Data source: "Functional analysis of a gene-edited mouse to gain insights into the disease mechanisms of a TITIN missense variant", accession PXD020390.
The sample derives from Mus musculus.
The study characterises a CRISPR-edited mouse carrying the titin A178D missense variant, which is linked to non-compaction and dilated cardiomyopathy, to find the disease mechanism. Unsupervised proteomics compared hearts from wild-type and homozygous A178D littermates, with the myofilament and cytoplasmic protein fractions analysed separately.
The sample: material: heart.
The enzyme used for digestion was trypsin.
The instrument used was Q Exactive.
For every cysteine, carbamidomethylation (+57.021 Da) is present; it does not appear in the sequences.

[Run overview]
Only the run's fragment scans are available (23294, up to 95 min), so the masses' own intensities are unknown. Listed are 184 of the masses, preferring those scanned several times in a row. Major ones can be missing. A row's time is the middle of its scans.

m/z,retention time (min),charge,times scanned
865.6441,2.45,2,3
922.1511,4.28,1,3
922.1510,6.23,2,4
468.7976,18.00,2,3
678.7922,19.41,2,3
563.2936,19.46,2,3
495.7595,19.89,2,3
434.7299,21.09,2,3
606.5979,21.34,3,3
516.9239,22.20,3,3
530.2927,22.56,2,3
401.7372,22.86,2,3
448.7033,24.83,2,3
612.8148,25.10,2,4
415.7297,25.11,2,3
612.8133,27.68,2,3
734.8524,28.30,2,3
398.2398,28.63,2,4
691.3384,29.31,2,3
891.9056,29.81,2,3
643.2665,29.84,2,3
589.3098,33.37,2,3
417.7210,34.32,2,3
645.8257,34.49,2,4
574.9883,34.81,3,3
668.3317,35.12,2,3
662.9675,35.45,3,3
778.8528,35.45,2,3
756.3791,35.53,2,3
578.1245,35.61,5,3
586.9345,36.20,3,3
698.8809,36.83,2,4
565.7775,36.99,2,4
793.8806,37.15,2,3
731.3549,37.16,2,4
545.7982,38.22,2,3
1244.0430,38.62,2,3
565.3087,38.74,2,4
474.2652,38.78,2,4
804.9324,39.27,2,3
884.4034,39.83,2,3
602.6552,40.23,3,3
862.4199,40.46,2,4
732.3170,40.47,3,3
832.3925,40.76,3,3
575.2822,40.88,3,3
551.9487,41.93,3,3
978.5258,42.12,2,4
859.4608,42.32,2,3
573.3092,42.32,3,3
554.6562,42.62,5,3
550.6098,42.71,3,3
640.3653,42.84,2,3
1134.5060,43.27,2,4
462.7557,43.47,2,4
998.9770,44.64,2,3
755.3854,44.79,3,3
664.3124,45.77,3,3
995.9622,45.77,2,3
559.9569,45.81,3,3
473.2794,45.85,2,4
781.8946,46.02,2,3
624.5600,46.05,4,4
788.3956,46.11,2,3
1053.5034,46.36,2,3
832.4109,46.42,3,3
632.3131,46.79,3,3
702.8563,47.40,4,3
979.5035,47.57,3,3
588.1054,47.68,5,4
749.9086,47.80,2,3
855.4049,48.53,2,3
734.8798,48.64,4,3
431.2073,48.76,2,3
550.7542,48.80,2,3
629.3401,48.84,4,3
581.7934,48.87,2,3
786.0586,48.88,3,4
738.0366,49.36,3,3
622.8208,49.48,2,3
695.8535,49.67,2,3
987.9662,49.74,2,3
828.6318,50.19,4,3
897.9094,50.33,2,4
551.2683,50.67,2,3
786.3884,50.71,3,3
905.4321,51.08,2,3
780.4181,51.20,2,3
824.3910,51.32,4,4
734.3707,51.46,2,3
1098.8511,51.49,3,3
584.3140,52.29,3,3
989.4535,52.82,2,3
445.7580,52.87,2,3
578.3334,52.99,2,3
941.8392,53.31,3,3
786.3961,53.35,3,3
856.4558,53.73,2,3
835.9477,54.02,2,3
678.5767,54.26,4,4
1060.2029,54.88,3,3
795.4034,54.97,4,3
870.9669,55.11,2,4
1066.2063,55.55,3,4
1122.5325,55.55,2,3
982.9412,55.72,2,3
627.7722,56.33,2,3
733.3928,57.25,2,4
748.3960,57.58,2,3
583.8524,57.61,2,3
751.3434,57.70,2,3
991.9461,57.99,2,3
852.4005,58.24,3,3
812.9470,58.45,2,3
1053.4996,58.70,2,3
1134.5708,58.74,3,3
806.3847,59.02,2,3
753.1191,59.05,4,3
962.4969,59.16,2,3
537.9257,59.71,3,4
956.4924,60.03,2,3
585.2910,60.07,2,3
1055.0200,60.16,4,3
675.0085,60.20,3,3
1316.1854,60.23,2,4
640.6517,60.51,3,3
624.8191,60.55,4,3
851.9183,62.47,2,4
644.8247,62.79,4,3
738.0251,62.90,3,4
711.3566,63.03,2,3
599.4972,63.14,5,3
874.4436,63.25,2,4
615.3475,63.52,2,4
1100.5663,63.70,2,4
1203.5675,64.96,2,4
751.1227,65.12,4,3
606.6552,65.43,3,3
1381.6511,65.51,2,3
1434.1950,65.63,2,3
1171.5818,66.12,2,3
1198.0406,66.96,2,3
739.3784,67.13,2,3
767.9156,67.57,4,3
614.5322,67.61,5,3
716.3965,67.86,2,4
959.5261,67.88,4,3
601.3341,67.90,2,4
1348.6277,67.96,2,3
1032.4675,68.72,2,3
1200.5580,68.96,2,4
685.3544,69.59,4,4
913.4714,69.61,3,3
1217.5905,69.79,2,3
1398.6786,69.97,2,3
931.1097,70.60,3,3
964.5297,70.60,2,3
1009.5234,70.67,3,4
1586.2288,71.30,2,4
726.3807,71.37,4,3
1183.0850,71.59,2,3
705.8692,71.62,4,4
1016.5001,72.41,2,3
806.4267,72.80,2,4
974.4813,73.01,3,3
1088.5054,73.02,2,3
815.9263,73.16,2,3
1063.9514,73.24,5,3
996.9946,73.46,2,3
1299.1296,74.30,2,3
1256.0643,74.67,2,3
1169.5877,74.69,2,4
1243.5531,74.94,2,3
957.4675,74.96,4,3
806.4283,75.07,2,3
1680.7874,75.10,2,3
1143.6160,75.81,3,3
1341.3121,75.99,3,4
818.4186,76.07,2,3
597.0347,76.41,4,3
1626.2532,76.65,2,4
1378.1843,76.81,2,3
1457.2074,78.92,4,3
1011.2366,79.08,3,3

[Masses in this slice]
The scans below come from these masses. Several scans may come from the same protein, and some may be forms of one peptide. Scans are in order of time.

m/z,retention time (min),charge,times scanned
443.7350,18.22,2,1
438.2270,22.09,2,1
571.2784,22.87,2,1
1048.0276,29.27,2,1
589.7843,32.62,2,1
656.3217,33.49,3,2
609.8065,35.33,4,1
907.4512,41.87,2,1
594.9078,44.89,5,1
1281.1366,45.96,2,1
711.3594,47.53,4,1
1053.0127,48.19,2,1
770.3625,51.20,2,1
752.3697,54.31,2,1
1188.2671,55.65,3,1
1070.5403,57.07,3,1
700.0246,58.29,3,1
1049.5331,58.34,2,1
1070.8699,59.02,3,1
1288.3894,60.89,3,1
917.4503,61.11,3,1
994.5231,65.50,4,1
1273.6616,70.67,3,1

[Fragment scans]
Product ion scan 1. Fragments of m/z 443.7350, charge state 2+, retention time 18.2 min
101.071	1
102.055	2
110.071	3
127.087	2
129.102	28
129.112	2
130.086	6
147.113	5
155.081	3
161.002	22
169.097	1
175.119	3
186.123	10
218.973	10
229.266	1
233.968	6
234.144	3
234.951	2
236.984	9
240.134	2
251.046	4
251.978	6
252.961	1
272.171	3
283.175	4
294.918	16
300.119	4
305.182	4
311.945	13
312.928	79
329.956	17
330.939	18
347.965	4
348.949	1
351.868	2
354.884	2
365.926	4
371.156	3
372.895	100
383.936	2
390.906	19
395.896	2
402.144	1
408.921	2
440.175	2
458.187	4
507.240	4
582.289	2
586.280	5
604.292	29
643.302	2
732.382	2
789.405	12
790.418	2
ID: PGKPSDASK
Conf.: 99%
Peak identities:
m/z 147.11: y1
m/z 234.14: y2
m/z 305.18: y3
m/z 507.24: y5
m/z 604.29: y6
m/z 732.38: y7
m/z 789.41: y8
m/z 155.08: b2
m/z 283.18: b3
m/z 582.29: b6
m/z 129.10: y1-18
m/z 130.09: y1-17
m/z 586.28: y6-18
m/z 127.09: a2

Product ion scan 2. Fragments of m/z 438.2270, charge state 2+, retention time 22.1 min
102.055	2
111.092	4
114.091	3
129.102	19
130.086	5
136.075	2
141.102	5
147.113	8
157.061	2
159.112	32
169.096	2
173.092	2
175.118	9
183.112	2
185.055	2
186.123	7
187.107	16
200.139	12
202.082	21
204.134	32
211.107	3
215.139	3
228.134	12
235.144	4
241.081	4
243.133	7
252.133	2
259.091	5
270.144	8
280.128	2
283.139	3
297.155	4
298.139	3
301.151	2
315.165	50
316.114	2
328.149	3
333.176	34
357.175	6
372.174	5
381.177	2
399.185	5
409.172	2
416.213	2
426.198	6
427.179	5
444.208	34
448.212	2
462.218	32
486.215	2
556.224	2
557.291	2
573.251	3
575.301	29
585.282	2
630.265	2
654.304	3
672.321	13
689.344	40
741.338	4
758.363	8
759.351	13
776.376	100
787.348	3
ID: VSNLEEGK
Conf.: 99%
Peak identities:
m/z 147.11: y1
m/z 204.13: y2
m/z 333.18: y3
m/z 462.22: y4
m/z 575.30: y5
m/z 689.34: y6
m/z 776.38: y7
m/z 187.11: b2
m/z 301.15: b3
m/z 672.32: b6
m/z 129.10: y1-18
m/z 130.09: y1-17
m/z 186.12: y2-18
m/z 315.17: y3-18
m/z 444.21: y4-18
m/z 557.29: y5-18
m/z 758.36: y7-18
m/z 759.35: y7-17
m/z 169.10: b2-18
m/z 283.14: b3-18
m/z 654.30: b6-18
m/z 159.11: a2
m/z 200.14: internal NL-28
m/z 202.08: internal SN
m/z 215.14: internal LE-28
m/z 228.13: internal NL
m/z 241.08: internal EE-18
m/z 243.13: internal LE
m/z 259.09: internal EE
m/z 316.11: internal EEG
m/z 357.18: internal NLE
m/z 372.17: internal LEE
m/z 486.22: internal NLEE
m/z 102.06: imm E

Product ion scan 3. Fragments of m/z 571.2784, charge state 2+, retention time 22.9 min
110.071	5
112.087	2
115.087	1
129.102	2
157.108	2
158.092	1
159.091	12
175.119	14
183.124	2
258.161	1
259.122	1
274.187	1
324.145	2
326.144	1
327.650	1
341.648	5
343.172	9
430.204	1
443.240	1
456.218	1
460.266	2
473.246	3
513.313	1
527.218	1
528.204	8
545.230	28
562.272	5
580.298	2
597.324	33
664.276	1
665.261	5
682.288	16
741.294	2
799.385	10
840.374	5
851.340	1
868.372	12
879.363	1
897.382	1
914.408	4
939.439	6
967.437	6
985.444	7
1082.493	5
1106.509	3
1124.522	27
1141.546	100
ID: RADSDHWVR
Conf.: 99%
Peak identities:
m/z 175.12: y1
m/z 274.19: y2
m/z 460.27: y3
m/z 597.32: y4
m/z 799.39: y6
m/z 914.41: y7
m/z 985.44: y8
m/z 343.17: b3
m/z 430.20: b4
m/z 545.23: b5
m/z 682.29: b6
m/z 341.65: b6(2+)
m/z 868.37: b7
m/z 967.44: b8
m/z 157.11: y1-18
m/z 158.09: y1-17
m/z 443.24: y3-17
m/z 580.30: y4-17
m/z 897.38: y7-17
m/z 326.14: b3-17
m/z 527.22: b5-18
m/z 528.20: b5-17
m/z 664.28: b6-18
m/z 665.26: b6-17
m/z 851.34: b7-17
m/z 840.37: a7
m/z 939.44: a8
m/z 562.27: prec-18(2+)
m/z 1141.55: prec
m/z 324.15: internal HW
m/z 110.07: imm H
m/z 112.09: imm R-17
m/z 159.09: imm W

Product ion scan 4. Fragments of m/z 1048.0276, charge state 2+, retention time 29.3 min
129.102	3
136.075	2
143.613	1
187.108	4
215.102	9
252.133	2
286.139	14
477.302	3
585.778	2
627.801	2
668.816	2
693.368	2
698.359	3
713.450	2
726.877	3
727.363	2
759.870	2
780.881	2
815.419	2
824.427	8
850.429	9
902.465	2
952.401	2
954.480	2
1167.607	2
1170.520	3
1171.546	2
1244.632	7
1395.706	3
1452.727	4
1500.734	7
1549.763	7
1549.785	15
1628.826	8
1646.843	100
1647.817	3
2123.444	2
ID: DVAYPPGPPSNAHVTDTTKK
Conf.: 90%
Peak identities:
m/z 477.30: y4
m/z 693.37: y6
m/z 1395.71: y13
m/z 698.36: y13(2+)
m/z 1452.73: y14
m/z 726.88: y14(2+)
m/z 1549.79: y15
m/z 1646.84: y16
m/z 215.10: b2
m/z 286.14: b3
m/z 129.10: y1-18
m/z 1628.83: y16-18
m/z 815.42: y16-17(2+)
m/z 187.11: a2
m/z 252.13: internal PPG
m/z 136.08: imm Y

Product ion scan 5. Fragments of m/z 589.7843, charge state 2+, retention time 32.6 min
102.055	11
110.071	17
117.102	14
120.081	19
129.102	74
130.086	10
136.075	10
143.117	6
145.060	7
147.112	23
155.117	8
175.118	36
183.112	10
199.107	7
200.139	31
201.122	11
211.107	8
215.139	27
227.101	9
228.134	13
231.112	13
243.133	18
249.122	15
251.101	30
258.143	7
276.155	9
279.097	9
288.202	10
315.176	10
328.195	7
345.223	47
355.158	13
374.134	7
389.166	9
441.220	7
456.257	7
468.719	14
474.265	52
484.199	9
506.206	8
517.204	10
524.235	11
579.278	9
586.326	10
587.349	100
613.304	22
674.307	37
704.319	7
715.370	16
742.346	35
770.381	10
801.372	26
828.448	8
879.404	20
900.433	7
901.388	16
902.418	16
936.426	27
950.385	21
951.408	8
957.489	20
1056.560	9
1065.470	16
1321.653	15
ID: IEGHEYQFR
Conf.: 99%
Peak identities:
m/z 175.12: y1
m/z 613.30: y4
m/z 742.35: y5
m/z 879.40: y6
m/z 936.43: y7
m/z 468.72: y7(2+)
m/z 1065.47: y8
m/z 243.13: b2
m/z 524.24: y8-18(2+)
m/z 215.14: a2
m/z 102.06: imm E
m/z 110.07: imm H
m/z 120.08: imm F
m/z 136.08: imm Y

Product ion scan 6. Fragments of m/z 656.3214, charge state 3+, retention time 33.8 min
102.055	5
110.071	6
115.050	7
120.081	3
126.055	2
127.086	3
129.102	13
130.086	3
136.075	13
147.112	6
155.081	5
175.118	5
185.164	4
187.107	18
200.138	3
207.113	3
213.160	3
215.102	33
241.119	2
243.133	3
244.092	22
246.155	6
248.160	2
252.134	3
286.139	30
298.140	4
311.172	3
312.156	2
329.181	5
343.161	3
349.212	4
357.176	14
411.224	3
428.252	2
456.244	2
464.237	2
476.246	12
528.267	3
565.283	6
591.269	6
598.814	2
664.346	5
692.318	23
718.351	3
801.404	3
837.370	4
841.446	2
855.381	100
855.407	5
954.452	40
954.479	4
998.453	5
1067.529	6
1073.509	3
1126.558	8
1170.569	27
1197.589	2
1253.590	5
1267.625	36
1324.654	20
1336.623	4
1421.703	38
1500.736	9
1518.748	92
Against scan 4, the neutral mass is about 128.10 Da lighter. Recurring here: that scan's b2 and b3. Moved by the same mass: that scan's y4 to 349.21 (y3 here), y6 to 565.28 (y5 here), y13 to 1267.63 (y12 here), y14 to 1324.65 (y13 here), y15 to 1421.70 (y14 here).
ID: DVAYPPGPPSNAHVTDTTK
Conf.: 99%
Peak identities:
m/z 147.11: y1
m/z 248.16: y2
m/z 349.21: y3
m/z 464.24: y4
m/z 565.28: y5
m/z 664.35: y6
m/z 801.40: y7
m/z 1073.51: y10
m/z 1170.57: y11
m/z 1267.63: y12
m/z 1324.65: y13
m/z 1421.70: y14
m/z 1518.75: y15
m/z 215.10: b2
m/z 286.14: b3
m/z 129.10: y1-18
m/z 130.09: y1-17
m/z 855.41: y8-17
m/z 528.27: y10-18(2+)
m/z 1500.74: y15-18
m/z 187.11: a2
m/z 127.09: internal PG-28
m/z 155.08: internal PG
m/z 252.13: internal PPG
m/z 110.07: imm H
m/z 136.08: imm Y
Further peaks fit a co-eluting peptide: GGELVYTDTEAR (2+), giving b2 115.05, y1 175.12, b3 244.09, y2 246.16, b4 357.18, b5 456.24, y4 476.25, y5 591.27, y6 692.32, y7 855.38, y8 954.45, y9 1067.53, y11 1253.59

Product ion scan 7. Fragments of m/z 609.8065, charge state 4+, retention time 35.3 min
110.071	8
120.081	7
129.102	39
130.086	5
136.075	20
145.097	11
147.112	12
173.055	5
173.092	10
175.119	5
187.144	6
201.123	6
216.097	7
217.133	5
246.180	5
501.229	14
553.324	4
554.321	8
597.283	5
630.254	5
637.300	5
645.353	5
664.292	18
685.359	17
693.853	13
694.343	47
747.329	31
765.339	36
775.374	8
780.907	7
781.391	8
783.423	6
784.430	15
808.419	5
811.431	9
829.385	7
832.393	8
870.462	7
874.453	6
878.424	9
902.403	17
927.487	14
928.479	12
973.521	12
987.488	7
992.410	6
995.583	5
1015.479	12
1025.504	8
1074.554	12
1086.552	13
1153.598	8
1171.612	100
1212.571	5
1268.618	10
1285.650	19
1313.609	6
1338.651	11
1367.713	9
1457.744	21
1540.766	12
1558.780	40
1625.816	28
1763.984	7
ID: KDAGEYTITATNPFGTKEEHVK
Conf.: 99%
Peak identities:
m/z 147.11: y1
m/z 246.18: y2
m/z 870.46: y7
m/z 927.49: y8
m/z 1074.55: y9
m/z 1171.61: y10
m/z 1285.65: y11
m/z 693.85: y12(2+)
m/z 1457.74: y13
m/z 1558.78: y14
m/z 501.23: b5
m/z 664.29: b6
m/z 765.34: b7
m/z 878.42: b8
m/z 129.10: y1-18
m/z 130.09: y1-17
m/z 1153.60: y10-18
m/z 1268.62: y11-17
m/z 1540.77: y14-18
m/z 747.33: b7-18
m/z 145.10: internal TA-28
m/z 173.09: internal TA
m/z 216.10: internal TN
m/z 110.07: imm H
m/z 120.08: imm F
m/z 136.08: imm Y

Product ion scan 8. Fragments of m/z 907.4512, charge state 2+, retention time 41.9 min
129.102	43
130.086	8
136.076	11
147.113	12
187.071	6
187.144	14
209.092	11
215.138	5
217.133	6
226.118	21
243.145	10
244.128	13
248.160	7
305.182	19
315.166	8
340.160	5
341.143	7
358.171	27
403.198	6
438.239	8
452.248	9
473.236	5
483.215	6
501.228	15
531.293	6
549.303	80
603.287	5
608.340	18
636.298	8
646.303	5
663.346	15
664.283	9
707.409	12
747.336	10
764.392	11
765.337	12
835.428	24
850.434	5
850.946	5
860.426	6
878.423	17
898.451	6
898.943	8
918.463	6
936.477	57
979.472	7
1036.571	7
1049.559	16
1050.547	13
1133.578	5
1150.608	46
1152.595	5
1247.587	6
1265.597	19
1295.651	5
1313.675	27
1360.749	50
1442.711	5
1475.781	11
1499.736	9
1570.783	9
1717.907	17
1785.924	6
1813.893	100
Compared with scan 7, this peptide measures about 622.31 Da lighter. Shared peaks include scan 7's b5, b7, b8 and y1. Shifted by that mass: that scan's y7 to 248.16 (y2 here), y8 to 305.18 (y3 here), y9 to 452.25 (y4 here), y10 to 549.30 (y5 here), y11 to 663.35 (y6 here).
ID: KDAGEYTITATNPFGTK
Conf.: 99%
Peak identities:
m/z 147.11: y1
m/z 248.16: y2
m/z 305.18: y3
m/z 452.25: y4
m/z 549.30: y5
m/z 663.35: y6
m/z 764.39: y7
m/z 835.43: y8
m/z 936.48: y9
m/z 1049.56: y10
m/z 1150.61: y11
m/z 1313.68: y12
m/z 1442.71: y13
m/z 1499.74: y14
m/z 1570.78: y15
m/z 244.13: b2
m/z 315.17: b3
m/z 501.23: b5
m/z 765.34: b7
m/z 878.42: b8
m/z 979.47: b9
m/z 1265.60: b12
m/z 129.10: y1-18
m/z 130.09: y1-17
m/z 531.29: y5-18
m/z 918.46: y9-18
m/z 1133.58: y11-17
m/z 1295.65: y12-18
m/z 226.12: b2-18
m/z 483.22: b5-18
m/z 747.34: b7-18
m/z 1247.59: b12-18
m/z 473.24: a5
m/z 850.43: a8
m/z 898.45: prec-18(2+)
m/z 898.94: prec-17(2+)
m/z 1813.89: prec
m/z 187.07: internal DA
m/z 187.14: internal TI-28
m/z 215.14: internal TI
m/z 403.20: internal PFGT
m/z 136.08: imm Y

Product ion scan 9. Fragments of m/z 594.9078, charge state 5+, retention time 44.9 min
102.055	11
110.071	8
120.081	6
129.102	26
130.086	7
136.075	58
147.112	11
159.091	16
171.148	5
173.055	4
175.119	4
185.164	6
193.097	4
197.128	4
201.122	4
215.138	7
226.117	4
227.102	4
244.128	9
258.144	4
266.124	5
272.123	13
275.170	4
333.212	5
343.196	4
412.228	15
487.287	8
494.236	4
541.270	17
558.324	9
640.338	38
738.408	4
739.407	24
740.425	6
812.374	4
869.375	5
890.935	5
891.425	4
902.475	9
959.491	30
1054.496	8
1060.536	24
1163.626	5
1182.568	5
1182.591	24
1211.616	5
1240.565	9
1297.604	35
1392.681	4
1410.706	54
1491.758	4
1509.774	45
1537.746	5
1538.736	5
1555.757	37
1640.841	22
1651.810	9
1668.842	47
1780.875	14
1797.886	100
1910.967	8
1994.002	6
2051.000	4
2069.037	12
ID: KSASLAWGKPHYDGGLEITGYVVEHQK
Conf.: 99%
Peak identities:
m/z 147.11: y1
m/z 275.17: y2
m/z 412.23: y3
m/z 541.27: y4
m/z 640.34: y5
m/z 739.41: y6
m/z 902.48: y7
m/z 959.49: y8
m/z 1060.54: y9
m/z 487.29: b5
m/z 558.32: b6
m/z 1163.63: b11
m/z 1555.76: b15
m/z 1668.84: b16
m/z 1797.89: b17
m/z 1910.97: b18
m/z 2069.04: b20
m/z 129.10: y1-18
m/z 130.09: y1-17
m/z 258.14: y2-17
m/z 1537.75: b15-18
m/z 1538.74: b15-17
m/z 1651.81: b16-17
m/z 890.94: b17-17(2+)
m/z 1994.00: b19-18
m/z 1640.84: a16
m/z 173.06: internal DG
m/z 197.13: internal IT-18
m/z 201.12: internal SL
m/z 215.14: internal IT
m/z 266.12: internal HQ
m/z 343.20: internal ASLA
m/z 494.24: internal VEHQ
m/z 102.06: imm E
m/z 110.07: imm H
m/z 136.08: imm Y
m/z 159.09: imm W

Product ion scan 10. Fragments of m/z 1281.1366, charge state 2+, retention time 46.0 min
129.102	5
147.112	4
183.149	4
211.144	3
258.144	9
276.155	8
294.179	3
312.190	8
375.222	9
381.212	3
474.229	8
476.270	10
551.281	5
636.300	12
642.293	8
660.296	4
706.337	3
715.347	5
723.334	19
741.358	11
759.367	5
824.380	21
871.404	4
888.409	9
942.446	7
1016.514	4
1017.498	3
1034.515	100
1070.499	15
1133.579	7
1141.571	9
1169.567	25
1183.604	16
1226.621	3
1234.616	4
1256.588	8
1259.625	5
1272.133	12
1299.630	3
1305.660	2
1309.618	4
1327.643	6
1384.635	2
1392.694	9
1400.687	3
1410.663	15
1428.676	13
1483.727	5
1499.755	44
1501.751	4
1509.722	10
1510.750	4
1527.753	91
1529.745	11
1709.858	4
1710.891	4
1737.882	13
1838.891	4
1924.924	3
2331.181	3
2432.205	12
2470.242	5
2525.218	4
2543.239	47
ID: ETSRPNWAQVSATVPITSCTVEK
Conf.: 99%
Peak identities:
m/z 147.11: y1
m/z 276.16: y2
m/z 375.22: y3
m/z 476.27: y4
m/z 636.30: y5
m/z 723.33: y6
m/z 824.38: y7
m/z 1034.52: y9
m/z 1133.58: y10
m/z 1234.62: y11
m/z 1305.66: y12
m/z 1392.69: y13
m/z 2331.18: y21
m/z 2432.21: y22
m/z 474.23: b4
m/z 871.40: b7
m/z 942.45: b8
m/z 1070.50: b9
m/z 1169.57: b10
m/z 1256.59: b11
m/z 1327.64: b12
m/z 1428.68: b13
m/z 1527.75: b14
m/z 1737.88: b16
m/z 129.10: y1-18
m/z 258.14: y2-18
m/z 1016.51: y9-18
m/z 1017.50: y9-17
m/z 1309.62: b12-18
m/z 1410.66: b13-18
m/z 706.34: b13-17(2+)
m/z 1509.72: b14-18
m/z 1141.57: a10
m/z 1400.69: a13
m/z 1499.76: a14
m/z 1272.13: prec-18(2+)
m/z 183.15: internal PI-28
m/z 211.14: internal PI
m/z 294.18: internal PIT-18
m/z 312.19: internal PIT
m/z 660.30: internal PITSCT

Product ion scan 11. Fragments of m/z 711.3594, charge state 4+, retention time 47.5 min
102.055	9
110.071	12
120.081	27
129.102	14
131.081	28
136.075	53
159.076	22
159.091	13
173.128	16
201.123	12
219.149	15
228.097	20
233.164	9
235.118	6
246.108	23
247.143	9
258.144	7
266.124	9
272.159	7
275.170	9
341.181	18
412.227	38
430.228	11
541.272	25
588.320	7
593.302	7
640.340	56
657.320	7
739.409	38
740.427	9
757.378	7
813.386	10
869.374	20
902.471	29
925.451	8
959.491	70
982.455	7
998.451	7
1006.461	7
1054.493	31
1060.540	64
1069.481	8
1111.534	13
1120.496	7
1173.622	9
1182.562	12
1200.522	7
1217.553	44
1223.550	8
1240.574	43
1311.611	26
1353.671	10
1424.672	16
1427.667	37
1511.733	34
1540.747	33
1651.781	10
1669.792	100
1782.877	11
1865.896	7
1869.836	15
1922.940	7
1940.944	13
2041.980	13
Against scan 9, the neutral mass is about 128.09 Da lighter. Recurring here: scan 9's y2, y3, y4, y5, y6, y7, y8 and y9. Moved by the same mass: scan 9's b6 to 430.23 (b5 here), b15 to 1427.67 (b14 here), b16 to 1540.75 (b15 here), b17 to 1669.79 (b16 here), b18 to 1782.88 (b17 here).
ID: SASLAWGKPHYDGGLEITGYVVEHQK
Conf.: 99%
Peak identities:
m/z 275.17: y2
m/z 412.23: y3
m/z 541.27: y4
m/z 640.34: y5
m/z 739.41: y6
m/z 247.14: y6(3+)
m/z 902.47: y7
m/z 959.49: y8
m/z 1060.54: y9
m/z 1173.62: y10
m/z 2041.98: y18
m/z 159.08: b2
m/z 246.11: b3
m/z 430.23: b5
m/z 657.32: b12(2+)
m/z 1427.67: b14
m/z 1540.75: b15
m/z 1669.79: b16
m/z 1782.88: b17
m/z 1940.94: b19
m/z 129.10: y1-18
m/z 258.14: y2-17
m/z 228.10: b3-18
m/z 341.18: b4-18
m/z 1651.78: b16-18
m/z 1865.90: b18-18
m/z 1922.94: b19-18
m/z 131.08: a2
m/z 173.13: internal SL-28
m/z 201.12: internal SL
m/z 235.12: internal PH
m/z 266.12: internal HQ
m/z 272.16: internal ASL
m/z 102.06: imm E
m/z 110.07: imm H
m/z 136.08: imm Y
m/z 159.09: imm W

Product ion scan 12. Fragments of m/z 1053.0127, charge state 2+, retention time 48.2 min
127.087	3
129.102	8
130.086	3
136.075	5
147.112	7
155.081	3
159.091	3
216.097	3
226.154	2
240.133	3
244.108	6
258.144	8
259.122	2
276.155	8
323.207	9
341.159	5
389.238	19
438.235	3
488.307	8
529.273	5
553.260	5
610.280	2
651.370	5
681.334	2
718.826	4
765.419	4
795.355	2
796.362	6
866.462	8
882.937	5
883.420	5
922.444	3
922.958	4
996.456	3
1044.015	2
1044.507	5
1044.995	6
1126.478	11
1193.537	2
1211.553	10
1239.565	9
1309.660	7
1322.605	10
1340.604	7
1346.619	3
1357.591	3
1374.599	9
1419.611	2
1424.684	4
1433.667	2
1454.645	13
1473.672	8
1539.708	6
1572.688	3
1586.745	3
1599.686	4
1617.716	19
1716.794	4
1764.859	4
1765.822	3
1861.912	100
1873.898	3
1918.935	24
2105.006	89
ID: WGPPKDDGGSEITNYVLEK
Conf.: 99%
Peak identities:
m/z 147.11: y1
m/z 276.16: y2
m/z 389.24: y3
m/z 488.31: y4
m/z 651.37: y5
m/z 765.42: y6
m/z 866.46: y7
m/z 1309.66: y12
m/z 1424.68: y13
m/z 1539.71: y14
m/z 1764.86: y16
m/z 882.94: y16(2+)
m/z 1861.91: y17
m/z 1918.94: y18
m/z 244.11: b2
m/z 341.16: b3
m/z 681.33: b6
m/z 796.36: b7
m/z 1126.48: b11
m/z 1239.57: b12
m/z 1340.60: b13
m/z 1454.65: b14
m/z 1617.72: b15
m/z 1716.79: b16
m/z 129.10: y1-18
m/z 130.09: y1-17
m/z 258.14: y2-18
m/z 1322.61: b13-18
m/z 718.83: b14-18(2+)
m/z 1044.02: prec-18(2+)
m/z 1044.51: prec-17(2+)
m/z 2105.01: prec
m/z 127.09: internal GP-28
m/z 155.08: internal GP
m/z 216.10: internal TN
m/z 226.15: internal PK
m/z 323.21: internal PPK
m/z 438.24: internal PPKD
m/z 553.26: internal PPKDD
m/z 610.28: internal PPKDDG
m/z 136.08: imm Y
m/z 159.09: imm W

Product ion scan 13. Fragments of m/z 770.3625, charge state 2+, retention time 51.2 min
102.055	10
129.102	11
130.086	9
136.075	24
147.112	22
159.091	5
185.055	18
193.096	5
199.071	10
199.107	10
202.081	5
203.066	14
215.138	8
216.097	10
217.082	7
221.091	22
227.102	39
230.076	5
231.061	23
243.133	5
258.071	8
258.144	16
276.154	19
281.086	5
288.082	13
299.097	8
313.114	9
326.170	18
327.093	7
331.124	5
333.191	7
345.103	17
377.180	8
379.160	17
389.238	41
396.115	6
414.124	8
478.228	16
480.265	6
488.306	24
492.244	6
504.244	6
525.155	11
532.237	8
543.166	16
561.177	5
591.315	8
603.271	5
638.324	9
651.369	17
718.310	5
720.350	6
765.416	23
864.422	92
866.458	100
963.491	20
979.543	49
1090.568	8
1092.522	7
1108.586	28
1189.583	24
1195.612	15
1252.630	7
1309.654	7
Against scan 12, the neutral mass is about 565.30 Da lighter. Shared peaks include scan 12's y1, y2, y3, y4, y5, y6, y7 and y12. Shifted by that mass: scan 12's b7 to 231.06 (b2 here), b11 to 561.18 (b6 here).
ID: DDGGSEITNYVLEK
Conf.: 99%
Peak identities:
m/z 147.11: y1
m/z 276.15: y2
m/z 389.24: y3
m/z 488.31: y4
m/z 651.37: y5
m/z 765.42: y6
m/z 866.46: y7
m/z 979.54: y8
m/z 1108.59: y9
m/z 1195.61: y10
m/z 1252.63: y11
m/z 1309.65: y12
m/z 231.06: b2
m/z 288.08: b3
m/z 345.10: b4
m/z 561.18: b6
m/z 129.10: y1-18
m/z 130.09: y1-17
m/z 258.14: y2-18
m/z 1090.57: y9-18
m/z 327.09: b4-18
m/z 414.12: b5-18
m/z 543.17: b6-18
m/z 203.07: a2
m/z 199.07: internal SE-18
m/z 202.08: internal GGS
m/z 215.14: internal IT
m/z 216.10: internal TN
m/z 217.08: internal SE
m/z 230.08: internal DGG
m/z 243.13: internal EI
m/z 331.12: internal GGSE
m/z 377.18: internal NYV
m/z 379.16: internal TNY
m/z 478.23: internal TNYV
m/z 492.24: internal ITNY
m/z 102.06: imm E
m/z 136.08: imm Y

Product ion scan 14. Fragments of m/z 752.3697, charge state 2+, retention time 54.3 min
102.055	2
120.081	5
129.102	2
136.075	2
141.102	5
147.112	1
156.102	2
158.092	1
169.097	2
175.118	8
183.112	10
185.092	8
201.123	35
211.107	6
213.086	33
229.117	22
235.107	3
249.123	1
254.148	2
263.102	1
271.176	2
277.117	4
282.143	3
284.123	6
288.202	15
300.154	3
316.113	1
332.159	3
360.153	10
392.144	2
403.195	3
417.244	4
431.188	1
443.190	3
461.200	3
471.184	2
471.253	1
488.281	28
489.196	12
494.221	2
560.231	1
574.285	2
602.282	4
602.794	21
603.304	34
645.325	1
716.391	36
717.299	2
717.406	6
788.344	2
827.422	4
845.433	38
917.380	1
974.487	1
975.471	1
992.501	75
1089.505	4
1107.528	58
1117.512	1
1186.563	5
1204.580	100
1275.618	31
ID: EVAPDFELDAELR
Conf.: 99%
Peak identities:
m/z 175.12: y1
m/z 288.20: y2
m/z 417.24: y3
m/z 488.28: y4
m/z 603.30: y5
m/z 716.39: y6
m/z 845.43: y7
m/z 992.50: y8
m/z 1107.53: y9
m/z 1204.58: y10
m/z 602.79: y10(2+)
m/z 1275.62: y11
m/z 229.12: b2
m/z 300.15: b3
m/z 788.34: b7
m/z 158.09: y1-17
m/z 271.18: y2-17
m/z 471.25: y4-17
m/z 827.42: y7-18
m/z 974.49: y8-18
m/z 975.47: y8-17
m/z 1186.56: y10-18
m/z 211.11: b2-18
m/z 282.14: b3-18
m/z 494.22: b5-18
m/z 102.06: a1
m/z 201.12: a2
m/z 141.10: internal AP-28
m/z 169.10: internal AP
m/z 185.09: internal PD-28
m/z 213.09: internal PD
m/z 235.11: internal DF-28
m/z 249.12: internal FE-28
m/z 263.10: internal DF
m/z 277.12: internal FE
m/z 284.12: internal APD
m/z 316.11: internal DAE
m/z 360.15: internal PDF
m/z 392.14: internal DFE
m/z 431.19: internal APDF
m/z 489.20: internal PDFE
m/z 602.28: internal PDFEL
m/z 120.08: imm F

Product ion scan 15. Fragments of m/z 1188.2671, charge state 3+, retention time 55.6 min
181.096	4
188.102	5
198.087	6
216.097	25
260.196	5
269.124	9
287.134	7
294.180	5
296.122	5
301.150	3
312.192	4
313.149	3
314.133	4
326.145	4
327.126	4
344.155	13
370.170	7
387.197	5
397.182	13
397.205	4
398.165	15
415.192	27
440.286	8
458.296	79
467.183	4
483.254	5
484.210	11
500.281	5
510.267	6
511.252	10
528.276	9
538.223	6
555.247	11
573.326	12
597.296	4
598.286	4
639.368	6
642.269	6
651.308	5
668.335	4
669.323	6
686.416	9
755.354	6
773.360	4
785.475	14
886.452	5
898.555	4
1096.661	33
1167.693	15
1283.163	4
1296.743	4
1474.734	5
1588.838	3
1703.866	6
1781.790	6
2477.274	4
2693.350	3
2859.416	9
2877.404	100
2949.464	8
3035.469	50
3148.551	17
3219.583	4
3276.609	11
ID: NTAGAISAPSESTGTIICKDEYEAPTIVLDPTIK
Conf.: 99%
Peak identities:
m/z 260.20: y2
m/z 458.30: y4
m/z 573.33: y5
m/z 785.48: y7
m/z 898.56: y8
m/z 1096.66: y10
m/z 1167.69: y11
m/z 1296.74: y12
m/z 1588.84: y14
m/z 1703.87: y15
m/z 2477.27: y22
m/z 2693.35: y24
m/z 1474.73: y27(2+)
m/z 216.10: b2
m/z 287.13: b3
m/z 344.16: b4
m/z 415.19: b5
m/z 528.28: b6
m/z 440.29: y4-18
m/z 198.09: b2-18
m/z 269.12: b3-18
m/z 326.15: b4-18
m/z 327.13: b4-17
m/z 397.18: b5-18
m/z 398.17: b5-17
m/z 510.27: b6-18
m/z 511.25: b6-17
m/z 597.30: b7-18
m/z 598.29: b7-17
m/z 668.34: b8-18
m/z 669.32: b8-17
m/z 188.10: a2
m/z 387.20: a5
m/z 500.28: a6
m/z 294.18: internal PTI-18
m/z 296.12: internal PSE-18
m/z 301.15: internal TAGA
m/z 312.19: internal PTI
m/z 314.13: internal PSE
m/z 639.37: internal PTIVLD

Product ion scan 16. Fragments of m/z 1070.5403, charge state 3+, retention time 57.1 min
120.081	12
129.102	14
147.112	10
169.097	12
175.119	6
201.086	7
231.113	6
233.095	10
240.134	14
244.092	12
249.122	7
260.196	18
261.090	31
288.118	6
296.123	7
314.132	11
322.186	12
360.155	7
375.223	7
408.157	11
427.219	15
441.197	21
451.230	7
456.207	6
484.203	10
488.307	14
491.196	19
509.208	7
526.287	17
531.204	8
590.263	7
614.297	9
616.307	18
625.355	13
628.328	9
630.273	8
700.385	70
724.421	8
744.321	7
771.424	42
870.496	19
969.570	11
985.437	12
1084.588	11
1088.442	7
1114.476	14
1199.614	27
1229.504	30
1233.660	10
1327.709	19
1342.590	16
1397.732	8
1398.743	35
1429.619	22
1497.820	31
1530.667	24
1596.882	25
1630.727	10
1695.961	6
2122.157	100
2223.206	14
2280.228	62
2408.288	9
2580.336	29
ID: VSAENENGEGTPSEIVVVAKDDVVAPDLDLK
Conf.: 99%
Peak identities:
m/z 147.11: y1
m/z 260.20: y2
m/z 375.22: y3
m/z 488.31: y4
m/z 700.39: y6
m/z 771.42: y7
m/z 870.50: y8
m/z 1084.59: y10
m/z 1199.61: y11
m/z 1327.71: y12
m/z 1398.74: y13
m/z 1497.82: y14
m/z 1596.88: y15
m/z 1695.96: y16
m/z 2122.16: y20
m/z 2223.21: y21
m/z 2280.23: y22
m/z 1233.66: y24(2+)
m/z 2580.34: y25
m/z 630.27: b6
m/z 744.32: b7
m/z 1088.44: b11
m/z 129.10: y1-18
m/z 169.10: b2-18
m/z 240.13: b3-18
m/z 484.20: b5-17
m/z 201.09: internal AE
m/z 244.09: internal EN
m/z 288.12: internal SAE
m/z 296.12: internal PSE-18
m/z 314.13: internal PSE
m/z 427.22: internal PSEI
m/z 441.20: internal PDLD
m/z 526.29: internal PSEIV
m/z 625.36: internal PSEIVV
Further peaks fit a co-eluting peptide: MEFTVTSLDENQEYEFR (2+), giving y1 175.12, b2 261.09, y2 322.19, b3 408.16, y3 451.23, b4 509.21, y7 985.44, y8 1114.48, y9 1229.50, y10 1342.59, y11 1429.62, y12 1530.67

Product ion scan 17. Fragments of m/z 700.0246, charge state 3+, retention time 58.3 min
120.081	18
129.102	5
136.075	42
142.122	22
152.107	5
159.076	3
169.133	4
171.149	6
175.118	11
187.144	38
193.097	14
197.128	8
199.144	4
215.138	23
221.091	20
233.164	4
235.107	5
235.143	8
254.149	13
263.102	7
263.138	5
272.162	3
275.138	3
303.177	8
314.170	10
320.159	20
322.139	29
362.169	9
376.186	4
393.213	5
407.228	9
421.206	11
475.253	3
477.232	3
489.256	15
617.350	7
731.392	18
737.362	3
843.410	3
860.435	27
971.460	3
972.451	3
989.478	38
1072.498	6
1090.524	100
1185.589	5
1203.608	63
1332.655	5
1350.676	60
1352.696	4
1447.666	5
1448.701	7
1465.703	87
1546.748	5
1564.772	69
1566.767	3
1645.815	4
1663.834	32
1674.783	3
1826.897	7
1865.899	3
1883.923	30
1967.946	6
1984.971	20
ID: ITGYVVDFLTEENKWQR
Conf.: 99%
Peak identities:
m/z 175.12: y1
m/z 303.18: y2
m/z 489.26: y3
m/z 617.35: y4
m/z 731.39: y5
m/z 860.44: y6
m/z 989.48: y7
m/z 1090.52: y8
m/z 1203.61: y9
m/z 1350.68: y10
m/z 1465.70: y11
m/z 1564.77: y12
m/z 1663.83: y13
m/z 1826.90: y14
m/z 1883.92: y15
m/z 1984.97: y16
m/z 215.14: b2
m/z 272.16: b3
m/z 843.41: y6-17
m/z 971.46: y7-18
m/z 972.45: y7-17
m/z 1185.59: y9-18
m/z 1332.66: y10-18
m/z 1546.75: y12-18
m/z 1645.82: y13-18
m/z 1865.90: y15-18
m/z 1967.95: y16-17
m/z 197.13: b2-18
m/z 254.15: b3-18
m/z 187.14: a2
m/z 159.08: internal TG
m/z 171.15: internal VV-28
m/z 193.10: internal GY-28
m/z 199.14: internal VV
m/z 221.09: internal GY
m/z 235.11: internal DF-28
m/z 235.14: internal YV-28
m/z 263.10: internal DF
m/z 263.14: internal YV
m/z 314.17: internal VVD
m/z 320.16: internal GYV
m/z 322.14: internal TGY
m/z 362.17: internal VDF
m/z 376.19: internal DFL
m/z 421.21: internal TGYV
m/z 475.25: internal VDFL
m/z 477.23: internal YVVD
m/z 120.08: imm F
m/z 136.08: imm Y

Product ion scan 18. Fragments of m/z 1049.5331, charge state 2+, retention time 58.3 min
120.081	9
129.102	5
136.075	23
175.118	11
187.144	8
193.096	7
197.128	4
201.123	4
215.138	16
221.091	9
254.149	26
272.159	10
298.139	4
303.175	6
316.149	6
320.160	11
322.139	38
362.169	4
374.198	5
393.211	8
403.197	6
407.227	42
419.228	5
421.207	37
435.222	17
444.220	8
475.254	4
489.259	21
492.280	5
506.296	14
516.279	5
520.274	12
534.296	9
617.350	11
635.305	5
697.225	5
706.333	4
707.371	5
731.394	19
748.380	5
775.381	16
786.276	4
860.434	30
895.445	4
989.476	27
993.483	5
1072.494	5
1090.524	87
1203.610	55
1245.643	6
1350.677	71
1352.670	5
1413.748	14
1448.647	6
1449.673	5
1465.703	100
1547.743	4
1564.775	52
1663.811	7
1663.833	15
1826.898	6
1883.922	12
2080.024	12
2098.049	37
The same neutral mass as scan 17, at another charge and at about the same time. Recurring here: scan 17's y8, y9, y10, y11, y12, y13, y14 and y15.
ID: ITGYVVDFLTEENKWQR
Conf.: 99%
Peak identities:
m/z 175.12: y1
m/z 303.18: y2
m/z 489.26: y3
m/z 617.35: y4
m/z 731.39: y5
m/z 860.43: y6
m/z 989.48: y7
m/z 1090.52: y8
m/z 1203.61: y9
m/z 1350.68: y10
m/z 1465.70: y11
m/z 1564.78: y12
m/z 1663.83: y13
m/z 1826.90: y14
m/z 1883.92: y15
m/z 215.14: b2
m/z 272.16: b3
m/z 435.22: b4
m/z 534.30: b5
m/z 748.38: b7
m/z 895.45: b8
m/z 1547.74: y12-17
m/z 197.13: b2-18
m/z 254.15: b3-18
m/z 516.28: b5-18
m/z 187.14: a2
m/z 407.23: a4
m/z 506.30: a5
m/z 2098.05: prec
m/z 193.10: internal GY-28
m/z 221.09: internal GY
m/z 320.16: internal GYV
m/z 322.14: internal TGY
m/z 362.17: internal VDF
m/z 419.23: internal GYVV
m/z 421.21: internal TGYV
m/z 475.25: internal VDFL
m/z 120.08: imm F
m/z 136.08: imm Y

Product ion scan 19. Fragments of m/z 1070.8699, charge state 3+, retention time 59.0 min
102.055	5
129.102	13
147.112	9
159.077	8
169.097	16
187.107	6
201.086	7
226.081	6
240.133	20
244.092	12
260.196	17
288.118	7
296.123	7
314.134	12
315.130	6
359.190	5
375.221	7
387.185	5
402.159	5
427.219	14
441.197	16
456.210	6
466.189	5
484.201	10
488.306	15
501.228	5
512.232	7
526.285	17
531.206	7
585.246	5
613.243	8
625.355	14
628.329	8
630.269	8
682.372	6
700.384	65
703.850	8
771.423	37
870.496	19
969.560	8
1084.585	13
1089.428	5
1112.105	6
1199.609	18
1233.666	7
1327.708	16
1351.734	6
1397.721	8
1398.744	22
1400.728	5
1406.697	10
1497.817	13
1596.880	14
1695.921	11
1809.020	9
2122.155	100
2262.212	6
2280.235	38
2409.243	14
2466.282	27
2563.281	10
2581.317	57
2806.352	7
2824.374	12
Relative to scan 16, this peptide measures about 0.99 Da heavier. Shared peaks include that scan's y10, y11, y12, y13, y14, y15, y20 and y22. Shifted by that mass: scan 16's b11 to 1089.43, y25 to 2581.32.
ID: VSAENEN(+0.98)GEGTPSEIVVVAKDDVVAPDLDLK
Conf.: 95%
Peak identities:
m/z 147.11: y1
m/z 260.20: y2
m/z 375.22: y3
m/z 488.31: y4
m/z 700.38: y6
m/z 771.42: y7
m/z 870.50: y8
m/z 969.56: y9
m/z 1084.59: y10
m/z 1199.61: y11
m/z 1327.71: y12
m/z 1398.74: y13
m/z 1497.82: y14
m/z 1596.88: y15
m/z 1809.02: y17
m/z 2122.16: y20
m/z 1112.11: y21(2+)
m/z 2280.24: y22
m/z 2409.24: y23
m/z 2466.28: y24
m/z 2581.32: y25
m/z 2824.37: y27
m/z 187.11: b2
m/z 387.19: b4
m/z 501.23: b5
m/z 630.27: b6
m/z 1089.43: b11
m/z 129.10: y1-18
m/z 682.37: y6-18
m/z 2262.21: y22-18
m/z 2563.28: y25-18
m/z 169.10: b2-18
m/z 240.13: b3-18
m/z 484.20: b5-17
m/z 613.24: b6-17
m/z 359.19: a4
m/z 159.08: internal SA
m/z 201.09: internal AE
m/z 226.08: internal EN-18
m/z 244.09: internal EN
m/z 288.12: internal SAE
m/z 296.12: internal PSE-18
m/z 314.13: internal PSE
m/z 315.13: internal AEN
m/z 402.16: internal SAEN
m/z 427.22: internal PSEI
m/z 441.20: internal PDLD
m/z 526.29: internal PSEIV
m/z 625.36: internal PSEIVV
m/z 102.06: imm E

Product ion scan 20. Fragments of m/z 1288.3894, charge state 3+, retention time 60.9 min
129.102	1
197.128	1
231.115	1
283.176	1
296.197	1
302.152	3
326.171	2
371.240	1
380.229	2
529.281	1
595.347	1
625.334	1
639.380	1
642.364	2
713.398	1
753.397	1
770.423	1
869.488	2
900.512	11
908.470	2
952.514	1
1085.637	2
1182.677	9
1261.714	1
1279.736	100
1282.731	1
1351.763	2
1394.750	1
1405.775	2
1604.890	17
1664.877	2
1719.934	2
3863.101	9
ID: VMAINLAGVGKPSLPSEPVVALDPIDPPGKPEVISVTR
Conf.: 90%
Peak identities:
m/z 900.51: y8
m/z 1085.64: y10
m/z 1182.68: y11
m/z 1279.74: y12
m/z 1394.75: y13
m/z 1604.89: y15
m/z 1719.93: y16
m/z 952.51: y18(2+)
m/z 231.12: b2
m/z 302.15: b3
m/z 529.28: b5
m/z 642.36: b6
m/z 713.40: b7
m/z 770.42: b8
m/z 869.49: b9
m/z 1351.76: b14
m/z 1664.88: b17
m/z 1261.71: y12-18
m/z 625.33: b6-17
m/z 753.40: b8-17
m/z 3863.10: prec
m/z 197.13: internal PV
m/z 283.18: internal GKP
m/z 296.20: internal PVV
m/z 326.17: internal EPV
m/z 380.23: internal PPGK
m/z 595.35: internal PVVALD

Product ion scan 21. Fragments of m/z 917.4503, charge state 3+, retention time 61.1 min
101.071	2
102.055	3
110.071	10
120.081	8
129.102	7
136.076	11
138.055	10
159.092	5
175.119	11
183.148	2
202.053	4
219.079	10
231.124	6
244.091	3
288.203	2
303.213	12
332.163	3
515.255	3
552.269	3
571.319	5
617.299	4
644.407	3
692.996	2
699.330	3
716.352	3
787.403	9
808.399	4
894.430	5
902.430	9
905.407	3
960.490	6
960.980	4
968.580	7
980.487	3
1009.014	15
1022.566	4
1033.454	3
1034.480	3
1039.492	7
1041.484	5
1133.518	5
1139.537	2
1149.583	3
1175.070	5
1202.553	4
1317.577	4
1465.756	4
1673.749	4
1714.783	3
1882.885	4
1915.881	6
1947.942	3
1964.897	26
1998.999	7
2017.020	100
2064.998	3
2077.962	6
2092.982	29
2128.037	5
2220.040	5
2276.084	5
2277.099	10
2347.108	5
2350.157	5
ID: AM(+15.99)LSWEPPLEDGGSEITNYIIDKR
Conf.: 90%
Peak identities:
m/z 175.12: y1
m/z 303.21: y2
m/z 644.41: y5
m/z 1022.57: y8
m/z 1465.76: y13
m/z 960.49: y17(2+)
m/z 2017.02: y18
m/z 1009.01: y18(2+)
m/z 219.08: b2
m/z 332.16: b3
m/z 1999.00: y18-18
m/z 2128.04: y19-18
m/z 552.27: internal PPLED
m/z 102.06: imm E
m/z 136.08: imm Y
m/z 159.09: imm W

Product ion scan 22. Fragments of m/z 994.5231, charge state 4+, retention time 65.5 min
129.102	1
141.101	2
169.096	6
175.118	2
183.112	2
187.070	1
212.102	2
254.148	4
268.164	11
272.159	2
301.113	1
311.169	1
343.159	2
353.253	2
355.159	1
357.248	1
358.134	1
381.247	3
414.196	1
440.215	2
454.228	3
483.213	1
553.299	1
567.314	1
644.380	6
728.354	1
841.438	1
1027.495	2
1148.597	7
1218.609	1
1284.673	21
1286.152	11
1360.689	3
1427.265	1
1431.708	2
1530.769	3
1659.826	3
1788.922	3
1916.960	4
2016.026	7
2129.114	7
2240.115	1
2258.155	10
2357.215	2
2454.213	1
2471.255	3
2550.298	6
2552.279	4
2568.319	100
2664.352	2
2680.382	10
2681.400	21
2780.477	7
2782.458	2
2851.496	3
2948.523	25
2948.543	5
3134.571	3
ID: ISAINDAGVGEPAVIPNVEIVEKEVAPDFELDAELRR
Conf.: 99%
Peak identities:
m/z 175.12: y1
m/z 644.38: y5
m/z 1148.60: y9
m/z 1360.69: y11
m/z 454.23: y11(3+)
m/z 1431.71: y12
m/z 1530.77: y13
m/z 1659.83: y14
m/z 1916.96: y16
m/z 2016.03: y17
m/z 2129.11: y18
m/z 2258.16: y19
m/z 2357.22: y20
m/z 2471.26: y21
m/z 2568.32: y22
m/z 1284.67: y22(2+)
m/z 2681.40: y23
m/z 2780.48: y24
m/z 2851.50: y25
m/z 2948.54: y26
m/z 272.16: b3
m/z 841.44: b9
m/z 1027.50: b11
m/z 2240.12: y19-18
m/z 2454.21: y21-17
m/z 2550.30: y22-18
m/z 2664.35: y23-17
m/z 183.11: b2-18
m/z 254.15: b3-18
m/z 141.10: internal PA-28
m/z 169.10: internal PA
m/z 187.07: internal DA
m/z 212.10: internal PN
m/z 268.16: internal PAV
m/z 301.11: internal NDA
m/z 311.17: internal PNV
m/z 343.16: internal IND
m/z 355.16: internal GEPA
m/z 358.13: internal NDAG
m/z 381.25: internal PAVI
m/z 414.20: internal AIND

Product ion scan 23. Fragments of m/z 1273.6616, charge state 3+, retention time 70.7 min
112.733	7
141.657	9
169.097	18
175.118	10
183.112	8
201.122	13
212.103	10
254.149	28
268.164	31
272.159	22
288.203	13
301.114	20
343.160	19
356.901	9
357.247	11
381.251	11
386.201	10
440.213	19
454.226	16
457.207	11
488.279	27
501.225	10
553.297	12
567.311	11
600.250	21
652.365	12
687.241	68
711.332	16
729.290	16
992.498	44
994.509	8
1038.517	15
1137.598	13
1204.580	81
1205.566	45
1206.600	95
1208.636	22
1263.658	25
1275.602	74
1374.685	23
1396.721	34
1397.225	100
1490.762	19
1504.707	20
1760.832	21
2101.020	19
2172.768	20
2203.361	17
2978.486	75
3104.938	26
Relative to scan 22, the neutral mass is about 156.10 Da lighter. Shared peaks include that scan's b3 and y1. Moved by the same mass: scan 22's y5 to 488.28 (y4 here), y9 to 992.50 (y8 here), y11 to 1204.58 (y10 here), y12 to 1275.60 (y11 here), y13 to 1374.69 (y12 here).
ID: ISAINDAGVGEPAVIPNVEIVEKEVAPDFELDAELR
Conf.: 90%
Peak identities:
m/z 175.12: y1
m/z 288.20: y2
m/z 488.28: y4
m/z 992.50: y8
m/z 1204.58: y10
m/z 1275.60: y11
m/z 1374.69: y12
m/z 1760.83: y15
m/z 1206.60: y21(2+)
m/z 1396.72: y25(2+)
m/z 2978.49: y27
m/z 201.12: b2
m/z 272.16: b3
m/z 183.11: b2-18
m/z 254.15: b3-18
m/z 1263.66: b25-18(2+)
m/z 169.10: internal PA
m/z 212.10: internal PN
m/z 268.16: internal PAV
m/z 301.11: internal NDA
m/z 343.16: internal IND
m/z 386.20: internal SAIN
m/z 440.21: internal PNVE
m/z 553.30: internal PNVEI
m/z 652.37: internal PNVEIV
m/z 1397.23: y25(2+) iso1

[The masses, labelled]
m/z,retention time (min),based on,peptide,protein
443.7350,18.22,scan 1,PGKPSDASK,Ttn
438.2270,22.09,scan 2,VSNLEEGK,Ttn
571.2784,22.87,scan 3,RADSDHWVR,Ttn
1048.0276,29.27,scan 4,DVAYPPGPPSNAHVTDTTKK,Ttn
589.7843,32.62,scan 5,IEGHEYQFR,Ttn
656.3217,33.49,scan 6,DVAYPPGPPSNAHVTDTTK,Ttn
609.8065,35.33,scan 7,KDAGEYTITATNPFGTKEEHVK,Ttn
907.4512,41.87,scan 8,KDAGEYTITATNPFGTK,Ttn
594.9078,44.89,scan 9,KSASLAWGKPHYDGGLEITGYVVEHQK,Ttn
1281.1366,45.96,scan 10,ETSRPNWAQVSATVPITSCTVEK,Ttn
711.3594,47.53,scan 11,SASLAWGKPHYDGGLEITGYVVEHQK,Ttn
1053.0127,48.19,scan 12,WGPPKDDGGSEITNYVLEK,Ttn
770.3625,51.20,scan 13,DDGGSEITNYVLEK,Ttn
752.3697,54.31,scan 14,EVAPDFELDAELR,Ttn
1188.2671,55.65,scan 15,NTAGAISAPSESTGTIICKDEYEAPTIVLDPTIK,Ttn
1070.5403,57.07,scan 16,VSAENENGEGTPSEIVVVAKDDVVAPDLDLK,Ttn
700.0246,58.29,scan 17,ITGYVVDFLTEENKWQR,Ttn
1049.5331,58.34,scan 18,ITGYVVDFLTEENKWQR,Ttn
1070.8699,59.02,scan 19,VSAENEN(+0.98)GEGTPSEIVVVAKDDVVAPDLDLK,Ttn
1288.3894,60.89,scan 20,VMAINLAGVGKPSLPSEPVVALDPIDPPGKPEVISVTR,Ttn
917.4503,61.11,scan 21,AM(+15.99)LSWEPPLEDGGSEITNYIIDKR,Ttn
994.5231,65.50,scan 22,ISAINDAGVGEPAVIPNVEIVEKEVAPDFELDAELRR,Ttn
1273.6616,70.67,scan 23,ISAINDAGVGEPAVIPNVEIVEKEVAPDFELDAELR,Ttn

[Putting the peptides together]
- Scans 1, 2, 3, 4, 5, 6, 7, 8, 9, 10, 11, 12, 13, 14, 15, 16, 17, 18, 19, 20, 21, 22 and 23: 21 peptides of Titin (Ttn, A2ASS6). These scans cover residues 21194-21240, 21242-21250, 21359-21367, 21418-21426, 21636-21643, 21704-21720, 21744-21774, 21886-21904, 22039-22076, 22141-22174, 22234-22255, 22457-22502 and 22537-22573 of its 35213 residues.